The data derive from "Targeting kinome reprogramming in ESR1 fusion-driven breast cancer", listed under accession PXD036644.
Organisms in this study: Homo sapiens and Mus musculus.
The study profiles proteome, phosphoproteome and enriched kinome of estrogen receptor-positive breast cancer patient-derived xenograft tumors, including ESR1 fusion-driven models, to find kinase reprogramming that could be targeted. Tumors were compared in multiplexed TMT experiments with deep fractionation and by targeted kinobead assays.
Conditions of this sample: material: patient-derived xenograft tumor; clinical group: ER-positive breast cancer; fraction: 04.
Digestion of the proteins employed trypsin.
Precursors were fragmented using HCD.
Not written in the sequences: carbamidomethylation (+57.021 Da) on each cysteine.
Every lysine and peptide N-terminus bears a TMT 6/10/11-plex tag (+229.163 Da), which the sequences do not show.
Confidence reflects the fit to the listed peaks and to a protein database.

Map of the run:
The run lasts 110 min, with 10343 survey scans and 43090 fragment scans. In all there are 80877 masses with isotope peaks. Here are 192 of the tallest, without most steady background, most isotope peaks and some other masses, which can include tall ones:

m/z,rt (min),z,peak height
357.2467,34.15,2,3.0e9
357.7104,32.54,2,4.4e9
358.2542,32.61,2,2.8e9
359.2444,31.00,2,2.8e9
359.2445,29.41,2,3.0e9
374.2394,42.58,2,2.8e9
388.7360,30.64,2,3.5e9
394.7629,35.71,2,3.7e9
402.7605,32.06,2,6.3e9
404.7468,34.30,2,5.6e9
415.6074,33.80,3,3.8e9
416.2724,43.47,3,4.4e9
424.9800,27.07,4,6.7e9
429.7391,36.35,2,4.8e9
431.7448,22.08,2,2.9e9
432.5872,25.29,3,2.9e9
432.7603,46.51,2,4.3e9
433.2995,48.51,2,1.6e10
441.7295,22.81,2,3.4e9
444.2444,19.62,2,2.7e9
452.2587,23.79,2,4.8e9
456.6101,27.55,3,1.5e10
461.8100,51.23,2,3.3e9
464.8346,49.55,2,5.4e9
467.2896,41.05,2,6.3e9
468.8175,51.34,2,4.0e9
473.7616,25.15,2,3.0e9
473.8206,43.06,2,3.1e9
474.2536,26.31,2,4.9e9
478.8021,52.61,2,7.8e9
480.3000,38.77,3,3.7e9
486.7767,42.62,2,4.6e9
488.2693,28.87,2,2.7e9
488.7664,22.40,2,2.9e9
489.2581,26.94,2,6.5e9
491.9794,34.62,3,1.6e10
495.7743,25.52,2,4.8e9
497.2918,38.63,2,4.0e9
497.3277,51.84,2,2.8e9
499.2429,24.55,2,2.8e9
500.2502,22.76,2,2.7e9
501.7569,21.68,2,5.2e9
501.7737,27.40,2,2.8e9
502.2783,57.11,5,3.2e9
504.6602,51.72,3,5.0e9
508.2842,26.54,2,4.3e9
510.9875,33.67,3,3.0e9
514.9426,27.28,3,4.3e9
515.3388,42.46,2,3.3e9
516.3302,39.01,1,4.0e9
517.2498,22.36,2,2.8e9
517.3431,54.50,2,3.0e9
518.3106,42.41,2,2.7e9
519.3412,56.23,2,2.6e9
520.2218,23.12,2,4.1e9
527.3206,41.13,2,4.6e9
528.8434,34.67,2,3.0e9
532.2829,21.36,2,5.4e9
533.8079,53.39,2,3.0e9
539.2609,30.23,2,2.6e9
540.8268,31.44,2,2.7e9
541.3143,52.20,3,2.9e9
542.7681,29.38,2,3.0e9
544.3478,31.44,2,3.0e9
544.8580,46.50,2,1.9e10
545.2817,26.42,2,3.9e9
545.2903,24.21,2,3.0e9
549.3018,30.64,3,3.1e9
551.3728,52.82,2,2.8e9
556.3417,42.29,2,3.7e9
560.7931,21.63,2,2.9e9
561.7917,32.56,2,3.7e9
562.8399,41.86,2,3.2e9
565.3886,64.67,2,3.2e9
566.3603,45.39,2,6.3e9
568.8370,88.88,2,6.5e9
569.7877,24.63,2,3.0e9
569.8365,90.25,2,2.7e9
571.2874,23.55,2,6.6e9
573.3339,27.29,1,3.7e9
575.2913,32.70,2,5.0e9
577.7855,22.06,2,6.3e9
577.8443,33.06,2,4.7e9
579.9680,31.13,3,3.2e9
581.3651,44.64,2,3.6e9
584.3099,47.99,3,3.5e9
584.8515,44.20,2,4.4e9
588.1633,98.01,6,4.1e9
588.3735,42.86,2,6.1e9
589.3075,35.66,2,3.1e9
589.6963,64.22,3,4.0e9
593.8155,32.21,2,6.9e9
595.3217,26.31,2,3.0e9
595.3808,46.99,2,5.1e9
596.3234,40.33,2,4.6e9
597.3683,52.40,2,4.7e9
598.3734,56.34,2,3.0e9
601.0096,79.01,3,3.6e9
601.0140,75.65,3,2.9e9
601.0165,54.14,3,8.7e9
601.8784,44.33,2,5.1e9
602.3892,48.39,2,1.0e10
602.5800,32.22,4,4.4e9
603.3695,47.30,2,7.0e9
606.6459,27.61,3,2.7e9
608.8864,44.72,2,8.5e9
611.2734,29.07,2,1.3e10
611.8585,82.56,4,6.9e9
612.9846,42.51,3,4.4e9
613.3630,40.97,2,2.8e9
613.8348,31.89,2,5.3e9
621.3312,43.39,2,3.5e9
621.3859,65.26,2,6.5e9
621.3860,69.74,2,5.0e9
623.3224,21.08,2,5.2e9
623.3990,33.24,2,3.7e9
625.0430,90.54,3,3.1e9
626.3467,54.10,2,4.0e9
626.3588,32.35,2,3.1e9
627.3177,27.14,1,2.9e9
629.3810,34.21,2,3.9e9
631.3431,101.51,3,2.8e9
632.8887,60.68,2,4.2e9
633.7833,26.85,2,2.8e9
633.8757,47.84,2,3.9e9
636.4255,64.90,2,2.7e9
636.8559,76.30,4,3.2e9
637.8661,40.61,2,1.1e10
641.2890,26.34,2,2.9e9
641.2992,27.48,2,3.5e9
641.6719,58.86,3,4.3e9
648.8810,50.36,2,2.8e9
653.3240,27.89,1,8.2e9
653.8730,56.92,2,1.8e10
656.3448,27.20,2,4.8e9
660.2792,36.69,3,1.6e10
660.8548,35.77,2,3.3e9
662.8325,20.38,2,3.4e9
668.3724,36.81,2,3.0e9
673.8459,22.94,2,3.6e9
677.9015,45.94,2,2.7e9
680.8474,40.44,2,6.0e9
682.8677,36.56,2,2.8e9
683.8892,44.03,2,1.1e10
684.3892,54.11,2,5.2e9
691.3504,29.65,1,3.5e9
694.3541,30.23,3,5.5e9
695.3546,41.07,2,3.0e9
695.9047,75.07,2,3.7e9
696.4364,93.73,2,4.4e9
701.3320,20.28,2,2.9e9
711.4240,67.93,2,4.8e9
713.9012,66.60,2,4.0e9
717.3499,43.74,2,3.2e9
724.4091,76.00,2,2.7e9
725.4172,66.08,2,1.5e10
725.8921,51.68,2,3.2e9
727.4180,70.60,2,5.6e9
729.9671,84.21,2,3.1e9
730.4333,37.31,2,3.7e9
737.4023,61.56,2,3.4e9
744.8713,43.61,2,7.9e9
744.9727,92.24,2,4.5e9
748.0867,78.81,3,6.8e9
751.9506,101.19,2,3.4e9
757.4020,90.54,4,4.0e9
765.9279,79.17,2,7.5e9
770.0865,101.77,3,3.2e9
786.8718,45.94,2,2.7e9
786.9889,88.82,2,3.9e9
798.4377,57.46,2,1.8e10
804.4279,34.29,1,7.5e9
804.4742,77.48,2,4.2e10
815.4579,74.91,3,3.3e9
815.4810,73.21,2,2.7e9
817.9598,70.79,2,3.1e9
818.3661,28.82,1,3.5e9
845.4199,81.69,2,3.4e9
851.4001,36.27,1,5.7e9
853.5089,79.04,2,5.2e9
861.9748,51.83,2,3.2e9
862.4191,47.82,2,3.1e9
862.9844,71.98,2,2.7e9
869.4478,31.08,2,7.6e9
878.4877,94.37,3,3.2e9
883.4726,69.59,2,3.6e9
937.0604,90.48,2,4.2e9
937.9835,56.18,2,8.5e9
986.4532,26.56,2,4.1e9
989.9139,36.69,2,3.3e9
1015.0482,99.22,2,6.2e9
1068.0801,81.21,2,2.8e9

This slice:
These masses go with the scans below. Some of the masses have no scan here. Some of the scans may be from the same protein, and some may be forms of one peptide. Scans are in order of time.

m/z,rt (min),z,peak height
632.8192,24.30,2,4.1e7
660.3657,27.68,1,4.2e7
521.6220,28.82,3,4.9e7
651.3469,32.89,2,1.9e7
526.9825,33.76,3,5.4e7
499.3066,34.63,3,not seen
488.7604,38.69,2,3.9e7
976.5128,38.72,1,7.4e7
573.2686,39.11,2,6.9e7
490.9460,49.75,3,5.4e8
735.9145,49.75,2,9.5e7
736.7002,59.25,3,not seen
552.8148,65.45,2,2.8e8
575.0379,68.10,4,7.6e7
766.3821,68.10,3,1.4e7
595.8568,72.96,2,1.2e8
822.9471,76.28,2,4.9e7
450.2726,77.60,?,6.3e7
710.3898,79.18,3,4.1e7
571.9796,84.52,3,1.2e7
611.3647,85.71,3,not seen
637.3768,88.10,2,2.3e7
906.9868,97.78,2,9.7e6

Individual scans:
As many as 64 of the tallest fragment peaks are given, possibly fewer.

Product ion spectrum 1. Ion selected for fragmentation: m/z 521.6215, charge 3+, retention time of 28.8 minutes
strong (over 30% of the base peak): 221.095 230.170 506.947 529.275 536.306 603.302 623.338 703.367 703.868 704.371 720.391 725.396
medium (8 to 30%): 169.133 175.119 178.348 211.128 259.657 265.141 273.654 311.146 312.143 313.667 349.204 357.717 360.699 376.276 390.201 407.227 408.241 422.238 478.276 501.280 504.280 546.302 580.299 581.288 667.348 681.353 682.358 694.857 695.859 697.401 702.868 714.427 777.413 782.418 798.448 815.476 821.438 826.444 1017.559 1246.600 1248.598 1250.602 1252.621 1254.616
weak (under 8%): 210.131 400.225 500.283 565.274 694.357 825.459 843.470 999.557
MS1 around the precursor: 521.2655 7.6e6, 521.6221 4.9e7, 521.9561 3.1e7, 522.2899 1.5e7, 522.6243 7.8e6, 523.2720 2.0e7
Peptide: CRPVTPSCK, probability 0.99
Source protein: Tyrosine-protein kinase JAK1 (JAK1, P23458, Homo sapiens)
Peak assignments: y4 = 720.39, b2-NH3 = 529.28, intact tag = 230.17, y3 = 623.34, y4-NH3 = 703.37, y2 = 536.31, b4-NH3 = 725.40, y1 = 376.28, b3-NH3++ = 313.67, b5-NH3 = 826.44, y4++ = 360.70, y7 = 1017.56, y5 = 821.44, b1 = 390.20, b2++ = 273.65, a5 = 815.48, b2 = 546.30, b2-NH3++ = 265.14, b5++ = 422.24, b5 = 843.47, y7-H2O++ = 500.28, y7-H2O = 999.56, b5-H2O = 825.46

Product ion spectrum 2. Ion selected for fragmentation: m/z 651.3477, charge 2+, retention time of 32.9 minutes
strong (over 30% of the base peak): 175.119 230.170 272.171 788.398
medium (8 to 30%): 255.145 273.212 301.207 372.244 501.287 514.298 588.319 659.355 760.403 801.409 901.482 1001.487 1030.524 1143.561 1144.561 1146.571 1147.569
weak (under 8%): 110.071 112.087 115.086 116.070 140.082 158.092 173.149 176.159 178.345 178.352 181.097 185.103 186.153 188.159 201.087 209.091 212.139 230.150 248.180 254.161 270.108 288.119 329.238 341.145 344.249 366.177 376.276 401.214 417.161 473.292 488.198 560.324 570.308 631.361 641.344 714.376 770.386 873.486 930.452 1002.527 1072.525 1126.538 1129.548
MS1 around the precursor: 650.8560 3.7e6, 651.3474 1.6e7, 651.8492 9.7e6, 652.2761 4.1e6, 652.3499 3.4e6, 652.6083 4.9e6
Peptide: AAESAEIEPR, probability 0.99
Source protein: E3 ubiquitin-protein ligase RAD18 (RAD18, Q9NS91, Homo sapiens)
Peak assignments: y2 = 272.17, b6 = 788.40, intact tag = 230.17, y1 = 175.12, y2-NH3 = 255.15, b5 = 659.36, b4 = 588.32, b3 = 501.29, b1 = 301.21, a6 = 760.40, b7 = 901.48, b8 = 1030.52, y4 = 514.30, b2 = 372.24, a1 = 273.21, y7 = 801.41, y9 = 1001.49, y1-NH3 = 158.09, a5 = 631.36, internal-AES = 288.12, a3 = 473.29, y2-H2O = 254.16, b4-H2O = 570.31, internal-AE = 201.09, y8 = 930.45, a7 = 873.49, a2 = 344.25, Imm-R-NH3 = 112.09, b5-H2O = 641.34, y6 = 714.38, a4 = 560.32, internal-AES-H2O = 270.11, b6-H2O = 770.39, y3 = 401.21, internal-ESAE = 417.16, a8 = 1002.53

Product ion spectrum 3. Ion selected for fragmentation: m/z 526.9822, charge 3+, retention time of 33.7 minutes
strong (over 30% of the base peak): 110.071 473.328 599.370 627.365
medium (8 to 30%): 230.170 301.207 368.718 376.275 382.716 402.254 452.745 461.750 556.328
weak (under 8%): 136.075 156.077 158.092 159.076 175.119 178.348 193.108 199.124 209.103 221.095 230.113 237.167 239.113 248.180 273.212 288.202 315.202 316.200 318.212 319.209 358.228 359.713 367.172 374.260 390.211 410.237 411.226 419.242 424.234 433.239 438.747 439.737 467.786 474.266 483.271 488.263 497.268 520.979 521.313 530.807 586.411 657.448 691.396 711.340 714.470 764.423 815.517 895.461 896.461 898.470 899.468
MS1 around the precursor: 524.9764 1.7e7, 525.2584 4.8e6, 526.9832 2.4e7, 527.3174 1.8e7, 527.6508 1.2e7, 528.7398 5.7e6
Peptide: ATPGAHTGAIPK, probability 0.99
Source protein: Armadillo repeat-containing X-linked protein 2 (ARMCX2, Q7L311, Homo sapiens)
Peak assignments: y2 = 473.33, b5 = 627.37, Imm-H = 110.07, a5 = 599.37, intact tag = 230.17, b4 = 556.33, b8-H2O++ = 452.75, b2 = 402.25, y1 = 376.28, b8++ = 461.75, b6++ = 382.72, b1 = 301.21, b7-H2O++ = 424.23, b7++ = 433.24, y5 = 714.47, b9++ = 497.27, b9-H2O++ = 488.26, internal-TGA = 230.11, y3 = 586.41, y6 = 815.52, a2 = 374.26, a1 = 273.21, internal-HT = 239.11, internal-TG = 159.08, b6 = 764.42, y2++ = 237.17, y7-H2O++ = 467.79, internal-GAHT = 367.17, y4 = 657.45, parent-H2O+++ isotope = 521.31, internal-AH = 209.10, parent-H2O+++ = 520.98

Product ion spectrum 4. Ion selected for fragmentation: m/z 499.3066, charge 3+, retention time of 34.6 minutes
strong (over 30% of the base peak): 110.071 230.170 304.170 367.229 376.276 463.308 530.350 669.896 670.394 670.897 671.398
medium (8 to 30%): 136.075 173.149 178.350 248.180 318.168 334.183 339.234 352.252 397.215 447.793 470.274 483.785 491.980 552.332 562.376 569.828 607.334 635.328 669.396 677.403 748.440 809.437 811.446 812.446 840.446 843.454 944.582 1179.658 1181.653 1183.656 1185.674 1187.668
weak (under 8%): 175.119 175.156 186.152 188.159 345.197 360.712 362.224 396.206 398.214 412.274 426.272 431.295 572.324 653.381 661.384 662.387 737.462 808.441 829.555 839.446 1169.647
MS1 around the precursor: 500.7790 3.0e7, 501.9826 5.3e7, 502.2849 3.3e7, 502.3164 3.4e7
Peptide: no peptide assigned

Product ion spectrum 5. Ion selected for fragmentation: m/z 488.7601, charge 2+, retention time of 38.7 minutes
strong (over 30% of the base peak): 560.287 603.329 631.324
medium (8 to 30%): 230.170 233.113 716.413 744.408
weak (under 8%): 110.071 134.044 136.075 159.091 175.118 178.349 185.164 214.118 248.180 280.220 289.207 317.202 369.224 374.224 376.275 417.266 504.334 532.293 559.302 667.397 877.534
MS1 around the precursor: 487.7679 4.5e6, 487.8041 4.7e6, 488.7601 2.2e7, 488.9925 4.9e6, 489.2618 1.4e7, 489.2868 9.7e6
Peptide: SGDAAIVD, probability 0.99
Source protein: Elongation factor 1-alpha 1 (EEF1A1, P68104, Homo sapiens) (or a close relative)
Peak assignments: b5 = 631.32, b4 = 560.29, a5 = 603.33, intact tag = 230.17, b6 = 744.41, y2 = 233.11, a6 = 716.41, a4 = 532.29, b1 = 317.20, y1 = 134.04, b2 = 374.22, a1 = 289.21

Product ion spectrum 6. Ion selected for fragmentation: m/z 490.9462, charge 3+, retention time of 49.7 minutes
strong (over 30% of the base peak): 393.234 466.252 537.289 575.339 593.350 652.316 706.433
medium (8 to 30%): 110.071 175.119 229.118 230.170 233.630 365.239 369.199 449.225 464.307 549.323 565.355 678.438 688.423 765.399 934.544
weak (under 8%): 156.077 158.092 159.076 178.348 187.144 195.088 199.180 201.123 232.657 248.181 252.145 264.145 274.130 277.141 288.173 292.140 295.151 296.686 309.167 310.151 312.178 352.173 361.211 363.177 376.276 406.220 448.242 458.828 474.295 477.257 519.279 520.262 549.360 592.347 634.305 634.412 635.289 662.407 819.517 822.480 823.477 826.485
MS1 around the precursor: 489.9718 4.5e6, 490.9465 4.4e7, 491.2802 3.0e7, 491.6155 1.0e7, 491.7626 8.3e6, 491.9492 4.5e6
Peptide: YVTIIDAPGHR, probability 0.99
Source protein: Elongation factor 1-alpha 1 (EEF1A1, P68104, Homo sapiens) (or a close relative)
Peak assignments: b3 = 593.35, y5 = 537.29, y4 = 466.25, b3-H2O = 575.34, b1 = 393.23, y6 = 652.32, b4 = 706.43, y1 = 175.12, intact tag = 230.17, y3 = 369.20, y4++ = 233.63, y4-NH3 = 449.23, b4-H2O = 688.42, y7 = 765.40, a4 = 678.44, b6 = 934.54, a1 = 365.24, Imm-H = 110.07, a2 = 464.31, a3 = 565.36, internal-ID = 229.12, internal-PGH = 292.14, y2-NH3 = 295.15, y2 = 312.18, y5-NH3 = 520.26, y3-NH3 = 352.17, internal-GH = 195.09, y1-NH3 = 158.09, y6-NH3 = 635.29, b5 = 819.52, internal-VT = 201.12, y6-H2O = 634.31, internal-APGH = 363.18, b2-H2O = 474.30, y4-H2O = 448.24

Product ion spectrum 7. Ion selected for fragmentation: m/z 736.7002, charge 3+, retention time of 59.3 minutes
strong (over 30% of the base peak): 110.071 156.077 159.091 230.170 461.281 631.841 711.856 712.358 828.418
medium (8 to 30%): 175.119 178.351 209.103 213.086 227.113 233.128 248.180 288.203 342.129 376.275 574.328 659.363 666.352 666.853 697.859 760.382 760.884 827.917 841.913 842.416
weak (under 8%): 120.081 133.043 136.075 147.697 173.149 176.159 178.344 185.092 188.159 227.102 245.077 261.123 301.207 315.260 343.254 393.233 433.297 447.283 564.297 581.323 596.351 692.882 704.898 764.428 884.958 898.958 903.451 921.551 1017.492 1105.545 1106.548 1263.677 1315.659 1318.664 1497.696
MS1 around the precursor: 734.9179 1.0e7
Peptide: YGNKPEDCPYLWAH, probability 0.99
Source protein: Glycogen debranching enzyme (AGL, P35573, Homo sapiens)
Peak assignments: y1 = 156.08, intact tag = 230.17, b7++ = 631.84, Imm-H = 110.07, b8++ isotope = 712.36, b4++ = 461.28, b8++ = 711.86, Imm-W = 159.09, b10++ isotope = 842.42, y2 = 227.11, b10++ = 841.91, b9++ isotope = 760.88, y2-H2O = 209.10, internal-PY-CO = 233.13, b9++ = 760.38, b6++ = 574.33, internal-PED = 342.13, b1 = 393.23, b3 = 564.30, Imm-Y = 136.08, internal-PY = 261.12, internal-PE = 227.10, internal-ED = 245.08, b4 = 921.55, Imm-C(cam) = 133.04

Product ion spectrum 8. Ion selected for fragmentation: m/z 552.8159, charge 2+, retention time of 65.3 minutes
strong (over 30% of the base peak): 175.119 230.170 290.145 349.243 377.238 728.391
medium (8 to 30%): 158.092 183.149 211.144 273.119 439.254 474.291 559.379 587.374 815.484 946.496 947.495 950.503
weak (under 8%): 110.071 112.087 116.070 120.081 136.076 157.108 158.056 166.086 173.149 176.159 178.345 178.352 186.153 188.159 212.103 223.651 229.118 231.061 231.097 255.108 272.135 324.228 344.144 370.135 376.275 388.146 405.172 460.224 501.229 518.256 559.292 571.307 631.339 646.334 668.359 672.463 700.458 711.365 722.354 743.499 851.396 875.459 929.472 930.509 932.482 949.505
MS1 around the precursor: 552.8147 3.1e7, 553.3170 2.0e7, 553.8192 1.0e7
Peptide: FPIIDDR, probability 0.99
Source protein: Peroxiredoxin-6 (PRDX6, P30041, Homo sapiens)
Peak assignments: y2 = 290.15, intact tag = 230.17, y1 = 175.12, b1 = 377.24, y6 = 728.39, a1 = 349.24, b5 = 815.48, b3 = 587.37, internal-PI = 211.14, internal-PI-CO = 183.15, y2-NH3 = 273.12, b2 = 474.29, y1-NH3 = 158.09, a3 = 559.38, internal-PIID = 439.25, b4 = 700.46, b6 = 930.51, y6-NH3 = 711.37, y3-NH3 = 388.15, internal-PII = 324.23, a4 = 672.46, y4 = 518.26, y3 = 405.17, Imm-F = 120.08, y4-NH3 = 501.23, Imm-R-NH3 = 112.09, y5 = 631.34, y2-H2O = 272.14, internal-ID = 229.12, internal-IDD = 344.14, y1-H2O = 157.11, internal-DD = 231.06

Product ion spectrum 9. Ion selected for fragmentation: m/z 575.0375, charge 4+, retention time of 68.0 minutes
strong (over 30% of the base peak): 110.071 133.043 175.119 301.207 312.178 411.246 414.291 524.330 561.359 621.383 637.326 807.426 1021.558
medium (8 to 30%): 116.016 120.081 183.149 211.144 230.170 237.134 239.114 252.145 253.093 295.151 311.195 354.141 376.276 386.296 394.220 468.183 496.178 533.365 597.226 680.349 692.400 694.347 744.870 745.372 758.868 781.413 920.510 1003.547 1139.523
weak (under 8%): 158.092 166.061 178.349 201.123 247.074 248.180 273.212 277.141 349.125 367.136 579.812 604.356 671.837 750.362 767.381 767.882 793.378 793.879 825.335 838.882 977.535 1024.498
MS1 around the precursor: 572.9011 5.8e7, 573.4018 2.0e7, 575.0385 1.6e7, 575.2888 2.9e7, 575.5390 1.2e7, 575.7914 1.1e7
Peptide: ALFMDITHDNECPIVHR, probability 0.99
Source protein: Glycogen debranching enzyme (AGL, P35573, Homo sapiens)
Peak assignments: b5 = 807.43, y5 = 621.38, y3 = 411.25, b3 = 561.36, b2 = 414.29, y1 = 175.12, Imm-H = 110.07, b9++ = 637.33, Imm-C(cam) = 133.04, y4 = 524.33, b7 = 1021.56, y2 = 312.18, b1 = 301.21, b11++ = 758.87, internal-PI-CO = 183.15, b10++ = 694.35, b6 = 920.51, Imm-F = 120.08, y2-NH3 = 295.15, intact tag = 230.17, internal-HD = 253.09, b4 = 692.40, internal-TH = 239.11, internal-VH = 237.13, b7-H2O = 1003.55, internal-HDNE = 496.18, a3 = 533.37, internal-THD = 354.14, y5++ = 311.20, y9 = 1139.52, y3-NH3 = 394.22, y6 = 781.41, a2 = 386.30, internal-THDN = 468.18, internal-PI = 211.14, internal-HDN = 367.14, a1 = 273.21, y5-NH3 = 604.36, y8 = 1024.50, b12++ = 838.88, y1-NH3 = 158.09, b11-NH3++ = 750.36, internal-MD = 247.07, b8++ = 579.81

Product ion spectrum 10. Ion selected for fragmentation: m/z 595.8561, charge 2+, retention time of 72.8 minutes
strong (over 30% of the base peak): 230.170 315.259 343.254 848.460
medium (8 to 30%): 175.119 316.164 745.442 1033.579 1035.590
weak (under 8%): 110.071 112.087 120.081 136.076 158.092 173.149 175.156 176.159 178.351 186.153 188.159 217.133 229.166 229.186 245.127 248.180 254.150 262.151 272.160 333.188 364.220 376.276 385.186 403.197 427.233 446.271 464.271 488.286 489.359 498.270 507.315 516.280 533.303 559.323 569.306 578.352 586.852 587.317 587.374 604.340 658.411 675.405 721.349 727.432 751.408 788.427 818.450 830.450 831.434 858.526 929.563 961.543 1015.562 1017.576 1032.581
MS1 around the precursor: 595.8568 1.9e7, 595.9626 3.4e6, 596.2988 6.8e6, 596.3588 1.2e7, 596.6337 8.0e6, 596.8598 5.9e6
Peptide: IPFASLASR, probability 0.99
Source protein: Glycogen debranching enzyme (AGL, P35573, Homo sapiens)
Peak assignments: intact tag = 230.17, y8 = 848.46, a1 = 315.26, b1 = 343.25, y1 = 175.12, b5 = 745.44, y3-NH3 = 316.16, internal-PF-CO = 217.13, y8-NH3 = 831.43, y6 = 604.34, y8-H2O = 830.45, y7 = 751.41, internal-PF = 245.13, internal-PFAS = 403.20, b4 = 658.41, b5-H2O = 727.43, b3 = 587.37, y1-NH3 = 158.09, Imm-F = 120.08, b6 = 858.53, y6-NH3 = 587.32, y5-NH3 = 516.28, y5 = 533.30, b7 = 929.56, Imm-R-NH3 = 112.09, y3 = 333.19, internal-ASL = 272.16, y2 = 262.15, y4 = 446.27, internal-ASL-H2O = 254.15, parent-H2O++ = 586.85

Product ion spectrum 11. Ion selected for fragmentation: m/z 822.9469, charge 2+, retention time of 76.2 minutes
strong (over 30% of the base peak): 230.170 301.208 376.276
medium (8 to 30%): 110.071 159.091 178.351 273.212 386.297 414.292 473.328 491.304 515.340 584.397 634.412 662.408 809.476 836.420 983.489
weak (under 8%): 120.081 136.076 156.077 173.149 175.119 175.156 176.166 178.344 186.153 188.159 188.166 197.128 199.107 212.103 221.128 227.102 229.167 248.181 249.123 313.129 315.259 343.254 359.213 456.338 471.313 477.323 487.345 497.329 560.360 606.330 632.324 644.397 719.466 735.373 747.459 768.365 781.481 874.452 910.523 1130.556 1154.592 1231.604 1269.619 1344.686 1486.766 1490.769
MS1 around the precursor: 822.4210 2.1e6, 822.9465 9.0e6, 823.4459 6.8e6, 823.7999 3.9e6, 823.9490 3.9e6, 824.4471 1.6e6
Peptide: AITFFTEDDK, probability 0.99
Source protein: Probable ATP-dependent RNA helicase DDX52 (DDX52, Q9Y2R4, Homo sapiens)
Peak assignments: intact tag = 230.17, b1 = 301.21, y1 = 376.28, b3 = 515.34, b2 = 414.29, a1 = 273.21, y2 = 491.30, b4 = 662.41, a2 = 386.30, y5 = 836.42, a4 = 634.41, b5 = 809.48, y6 = 983.49, y3 = 606.33, b3-H2O = 497.33, y8 = 1231.60, y4 = 735.37, b4-H2O = 644.40, Imm-F = 120.08, y7 = 1130.56, a5 = 781.48, b8 = 1154.59, a3 = 487.35, internal-TF = 249.12, internal-TF-CO = 221.13, b6 = 910.52, b9 = 1269.62, y9 = 1344.69

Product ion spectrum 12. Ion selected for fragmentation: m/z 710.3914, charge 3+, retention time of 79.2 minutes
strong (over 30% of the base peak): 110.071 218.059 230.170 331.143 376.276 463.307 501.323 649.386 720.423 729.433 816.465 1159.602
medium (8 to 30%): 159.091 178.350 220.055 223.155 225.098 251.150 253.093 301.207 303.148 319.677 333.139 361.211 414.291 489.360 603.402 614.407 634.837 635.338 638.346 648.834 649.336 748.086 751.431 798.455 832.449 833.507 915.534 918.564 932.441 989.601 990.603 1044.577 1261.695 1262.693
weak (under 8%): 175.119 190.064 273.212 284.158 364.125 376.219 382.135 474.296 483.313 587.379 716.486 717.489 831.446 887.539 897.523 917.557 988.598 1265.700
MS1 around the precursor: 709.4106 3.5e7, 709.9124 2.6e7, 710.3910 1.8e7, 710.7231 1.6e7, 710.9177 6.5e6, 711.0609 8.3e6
Peptide: ALSIDSVEDHLAWSK, probability 0.99
Source protein: Peroxiredoxin-6 (PRDX6, P30041, Homo sapiens)
Peak assignments: Imm-H = 110.07, intact tag = 230.17, y4 = 720.42, b9 = 1159.60, b5 = 729.43, y2 = 463.31, y1 = 376.28, y3 = 649.39, b6 = 816.47, b3 = 501.32, y5 = 833.51, b1 = 301.21, b6-H2O = 798.46, b2 = 414.29, b8 = 1044.58, b10++ isotope = 649.34, internal-DH-CO = 225.10, b4 = 614.41, b7 = 915.53, b10++ = 648.83, internal-DH = 253.09, y2-H2O++ = 223.16, Imm-W = 159.09, internal-HL = 251.15, internal-EDH = 382.14, a1 = 273.21, b7-H2O = 897.52, b3-H2O = 483.31, a7 = 887.54, internal-EDH-H2O = 364.13

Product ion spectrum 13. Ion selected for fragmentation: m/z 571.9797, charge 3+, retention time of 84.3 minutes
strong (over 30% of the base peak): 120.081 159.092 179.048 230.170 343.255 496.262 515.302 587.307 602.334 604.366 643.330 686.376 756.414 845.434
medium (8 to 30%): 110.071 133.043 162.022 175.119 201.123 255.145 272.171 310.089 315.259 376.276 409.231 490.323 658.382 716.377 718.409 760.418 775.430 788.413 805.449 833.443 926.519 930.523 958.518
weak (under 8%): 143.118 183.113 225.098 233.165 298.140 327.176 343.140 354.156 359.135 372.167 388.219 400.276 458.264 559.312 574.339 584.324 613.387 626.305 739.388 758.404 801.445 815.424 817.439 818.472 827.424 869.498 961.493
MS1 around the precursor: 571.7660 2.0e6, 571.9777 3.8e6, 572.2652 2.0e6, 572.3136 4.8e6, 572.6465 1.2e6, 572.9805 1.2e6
Peptide: LGDSWGILFSHPR, probability 0.99
Source protein: Peroxiredoxin-6 (PRDX6, P30041, Homo sapiens)
Peak assignments: b6 = 845.43, y5 = 643.33, y6 = 756.41, b3 = 515.30, b1 = 343.26, b4 = 602.33, y4 = 496.26, Imm-F = 120.08, intact tag = 230.17, Imm-W = 159.09, y2 = 272.17, b7 = 958.52, y8 = 926.52, b5 = 788.41, a5 = 760.42, Imm-H = 110.07, y2-NH3 = 255.15, a7 = 930.52, a1 = 315.26, y1 = 175.12, y3 = 409.23, y7 = 869.50, b6-H2O = 827.42, a6 = 817.44, internal-FSH = 372.17, a4 = 574.34, b2 = 400.28, b4-H2O = 584.32, internal-SH = 225.10, internal-FSH-H2O = 354.16, y6-NH3 = 739.39, y5-NH3 = 626.31

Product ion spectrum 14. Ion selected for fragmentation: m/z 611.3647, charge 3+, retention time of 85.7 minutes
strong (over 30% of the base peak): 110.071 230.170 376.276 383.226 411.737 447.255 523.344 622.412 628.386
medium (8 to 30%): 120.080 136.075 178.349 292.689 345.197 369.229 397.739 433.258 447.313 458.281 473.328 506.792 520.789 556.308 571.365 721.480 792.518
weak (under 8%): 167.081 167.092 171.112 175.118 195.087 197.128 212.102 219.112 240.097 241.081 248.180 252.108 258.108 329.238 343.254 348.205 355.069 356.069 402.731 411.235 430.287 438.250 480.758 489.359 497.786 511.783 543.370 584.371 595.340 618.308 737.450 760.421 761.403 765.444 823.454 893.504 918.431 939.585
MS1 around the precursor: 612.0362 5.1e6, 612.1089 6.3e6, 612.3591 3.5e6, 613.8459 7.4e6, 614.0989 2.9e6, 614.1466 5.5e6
Peptide: DLIGHGAFAVVFK, probability 0.99
Source protein: Serine/threonine-protein kinase ULK1 (ULK1, O75385, Homo sapiens)
Peak assignments: b6++ = 411.74, b7++ = 447.26, b4 = 628.39, y1 = 376.28, Imm-H = 110.07, y2 = 523.34, b5++ = 383.23, y3 = 622.41, intact tag = 230.17, b8++ = 520.79, y4 = 721.48, Imm-F = 120.08, b3 = 571.37, y5 = 792.52, b2 = 458.28, b9++ = 556.31, b1 = 345.20, y6 = 939.59, a3 = 543.37, a2 = 430.29, internal-GH-CO = 167.09, b6-H2O++ = 402.73, internal-GH = 195.09, b5 = 765.44, internal-AF = 219.11, b7 = 893.50, a5 = 737.45, b7-H2O++ = 438.25, b8-H2O++ = 511.78, internal-IG = 171.11, internal-GHG = 252.11

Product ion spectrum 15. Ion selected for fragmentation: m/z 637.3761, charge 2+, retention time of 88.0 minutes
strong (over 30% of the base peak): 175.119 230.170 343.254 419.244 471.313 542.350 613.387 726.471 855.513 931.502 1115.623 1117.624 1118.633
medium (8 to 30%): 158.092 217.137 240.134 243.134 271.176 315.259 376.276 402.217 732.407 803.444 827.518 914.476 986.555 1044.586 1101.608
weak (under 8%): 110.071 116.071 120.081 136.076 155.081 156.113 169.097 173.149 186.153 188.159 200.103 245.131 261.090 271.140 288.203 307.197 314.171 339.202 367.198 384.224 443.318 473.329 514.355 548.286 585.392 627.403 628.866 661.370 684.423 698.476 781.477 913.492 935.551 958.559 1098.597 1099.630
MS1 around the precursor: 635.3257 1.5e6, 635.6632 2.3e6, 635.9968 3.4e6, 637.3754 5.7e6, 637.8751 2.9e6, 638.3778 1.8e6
Peptide: LQAALEMLR, probability 0.99
Source protein: Tripartite motif-containing protein 5 (TRIM5, Q9C035, Homo sapiens)
Peak assignments: b6 = 855.51, intact tag = 230.17, y1 = 175.12, b4 = 613.39, b5 = 726.47, y8 = 931.50, b1 = 343.25, y3 = 419.24, b3 = 542.35, b2 = 471.31, a1 = 315.26, b7 = 986.56, y7 = 803.44, y2-NH3 = 271.18, y6 = 732.41, y1-NH3 = 158.09, a6 = 827.52, y8-NH3 = 914.48, internal-ML-CO = 217.14, y3-NH3 = 402.22, internal-LE = 243.13, internal-QAA = 271.14, y5 = 661.37, y2 = 288.20, y8-H2O = 913.49, a4 = 585.39, a3 = 514.36, y4 = 548.29, a2 = 443.32, a5 = 698.48, parent-NH3++ = 628.87, internal-ML = 245.13, internal-ALE = 314.17, a7 = 958.56, internal-QAAL = 384.22, b8 = 1099.63, internal-QA = 200.10, internal-EM = 261.09

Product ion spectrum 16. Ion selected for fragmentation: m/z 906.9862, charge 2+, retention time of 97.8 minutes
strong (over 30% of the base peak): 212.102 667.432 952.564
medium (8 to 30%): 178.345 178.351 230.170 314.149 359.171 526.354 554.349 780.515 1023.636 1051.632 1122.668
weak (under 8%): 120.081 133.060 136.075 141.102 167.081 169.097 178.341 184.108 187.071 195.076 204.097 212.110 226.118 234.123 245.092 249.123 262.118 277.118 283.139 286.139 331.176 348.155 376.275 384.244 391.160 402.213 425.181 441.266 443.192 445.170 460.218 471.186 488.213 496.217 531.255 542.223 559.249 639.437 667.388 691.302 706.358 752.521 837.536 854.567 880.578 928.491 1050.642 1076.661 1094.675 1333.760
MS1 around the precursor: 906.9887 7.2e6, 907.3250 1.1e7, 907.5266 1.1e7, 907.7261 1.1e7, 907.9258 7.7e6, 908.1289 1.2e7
Peptide: PGGLLLGDVAPNFEAN, probability 0.99
Source protein: Peroxiredoxin-6 (PRDX6, P30041, Homo sapiens)
Peak assignments: b8 = 952.56, internal-PN = 212.10, b5 = 667.43, b9 = 1051.63, b4 = 554.35, b10 = 1122.67, internal-PNF = 359.17, b6 = 780.52, intact tag = 230.17, a4 = 526.35, a9 = 1023.64, b3 = 441.27, internal-PNFE = 488.21, Imm-F = 120.08, internal-FE = 277.12, y1 = 133.06, b7 = 837.54, a5 = 639.44, internal-NF-CO = 234.12, internal-FE-CO = 249.12, y2-NH3 = 187.07, internal-PN-CO = 184.11, y2 = 204.10, a10 = 1094.68, internal-AP = 169.10, internal-LGD = 286.14, internal-FEA = 348.16, internal-NF = 262.12, internal-NFE = 391.16, b2 = 384.24, internal-PNFEA = 559.25, a6 = 752.52, y6 = 691.30, internal-APN = 283.14, b12 = 1333.76, internal-AP-CO = 141.10

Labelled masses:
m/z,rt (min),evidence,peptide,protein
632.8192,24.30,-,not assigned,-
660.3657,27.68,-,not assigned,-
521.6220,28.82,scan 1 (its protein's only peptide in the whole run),CRPVTPSCK,JAK1 (rests on one peptide)
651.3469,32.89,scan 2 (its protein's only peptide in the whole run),AAESAEIEPR,RAD18 (rests on one peptide)
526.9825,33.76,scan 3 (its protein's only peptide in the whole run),ATPGAHTGAIPK,ARMCX2 (rests on one peptide)
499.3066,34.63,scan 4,not assigned,-
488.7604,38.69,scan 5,SGDAAIVD,EEF1A1 (or a close relative)
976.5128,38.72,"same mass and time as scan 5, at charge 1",SGDAAIVD,EEF1A1 (or a close relative)
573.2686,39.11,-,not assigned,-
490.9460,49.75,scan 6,YVTIIDAPGHR,EEF1A1 (or a close relative)
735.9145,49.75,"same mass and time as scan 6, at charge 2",YVTIIDAPGHR,EEF1A1 (or a close relative)
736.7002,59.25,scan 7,YGNKPEDCPYLWAH,AGL
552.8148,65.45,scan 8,FPIIDDR,PRDX6
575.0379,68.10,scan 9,ALFMDITHDNECPIVHR,AGL
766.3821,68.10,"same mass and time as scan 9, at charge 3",ALFMDITHDNECPIVHR,AGL
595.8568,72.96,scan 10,IPFASLASR,AGL
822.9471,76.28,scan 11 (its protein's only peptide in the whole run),AITFFTEDDK,DDX52 (rests on one peptide)
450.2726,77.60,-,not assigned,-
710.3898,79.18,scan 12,ALSIDSVEDHLAWSK,PRDX6
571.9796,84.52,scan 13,LGDSWGILFSHPR,PRDX6
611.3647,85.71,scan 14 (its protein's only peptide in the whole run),DLIGHGAFAVVFK,ULK1 (rests on one peptide)
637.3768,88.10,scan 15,LQAALEMLR,TRIM5
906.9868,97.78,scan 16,PGGLLLGDVAPNFEAN,PRDX6

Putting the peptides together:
- Scans 5 and 6: 2 peptides of Elongation factor 1-alpha 1 (EEF1A1, P68104, Homo sapiens). These scans cover residues 86-96 and 396-403 of its 462 residues. Each could also come from a close relative.
- Scans 7, 9 and 10: 3 peptides of Glycogen debranching enzyme (AGL, P35573, Homo sapiens). These scans cover residues 495-508, 619-635 and 890-898 of its 1532 residues.
- Scans 8, 12, 13 and 16: 4 peptides of Peroxiredoxin-6 (PRDX6, P30041, Homo sapiens). These scans cover residues 2-17, 29-41, 70-84 and 100-106 of its 224 residues.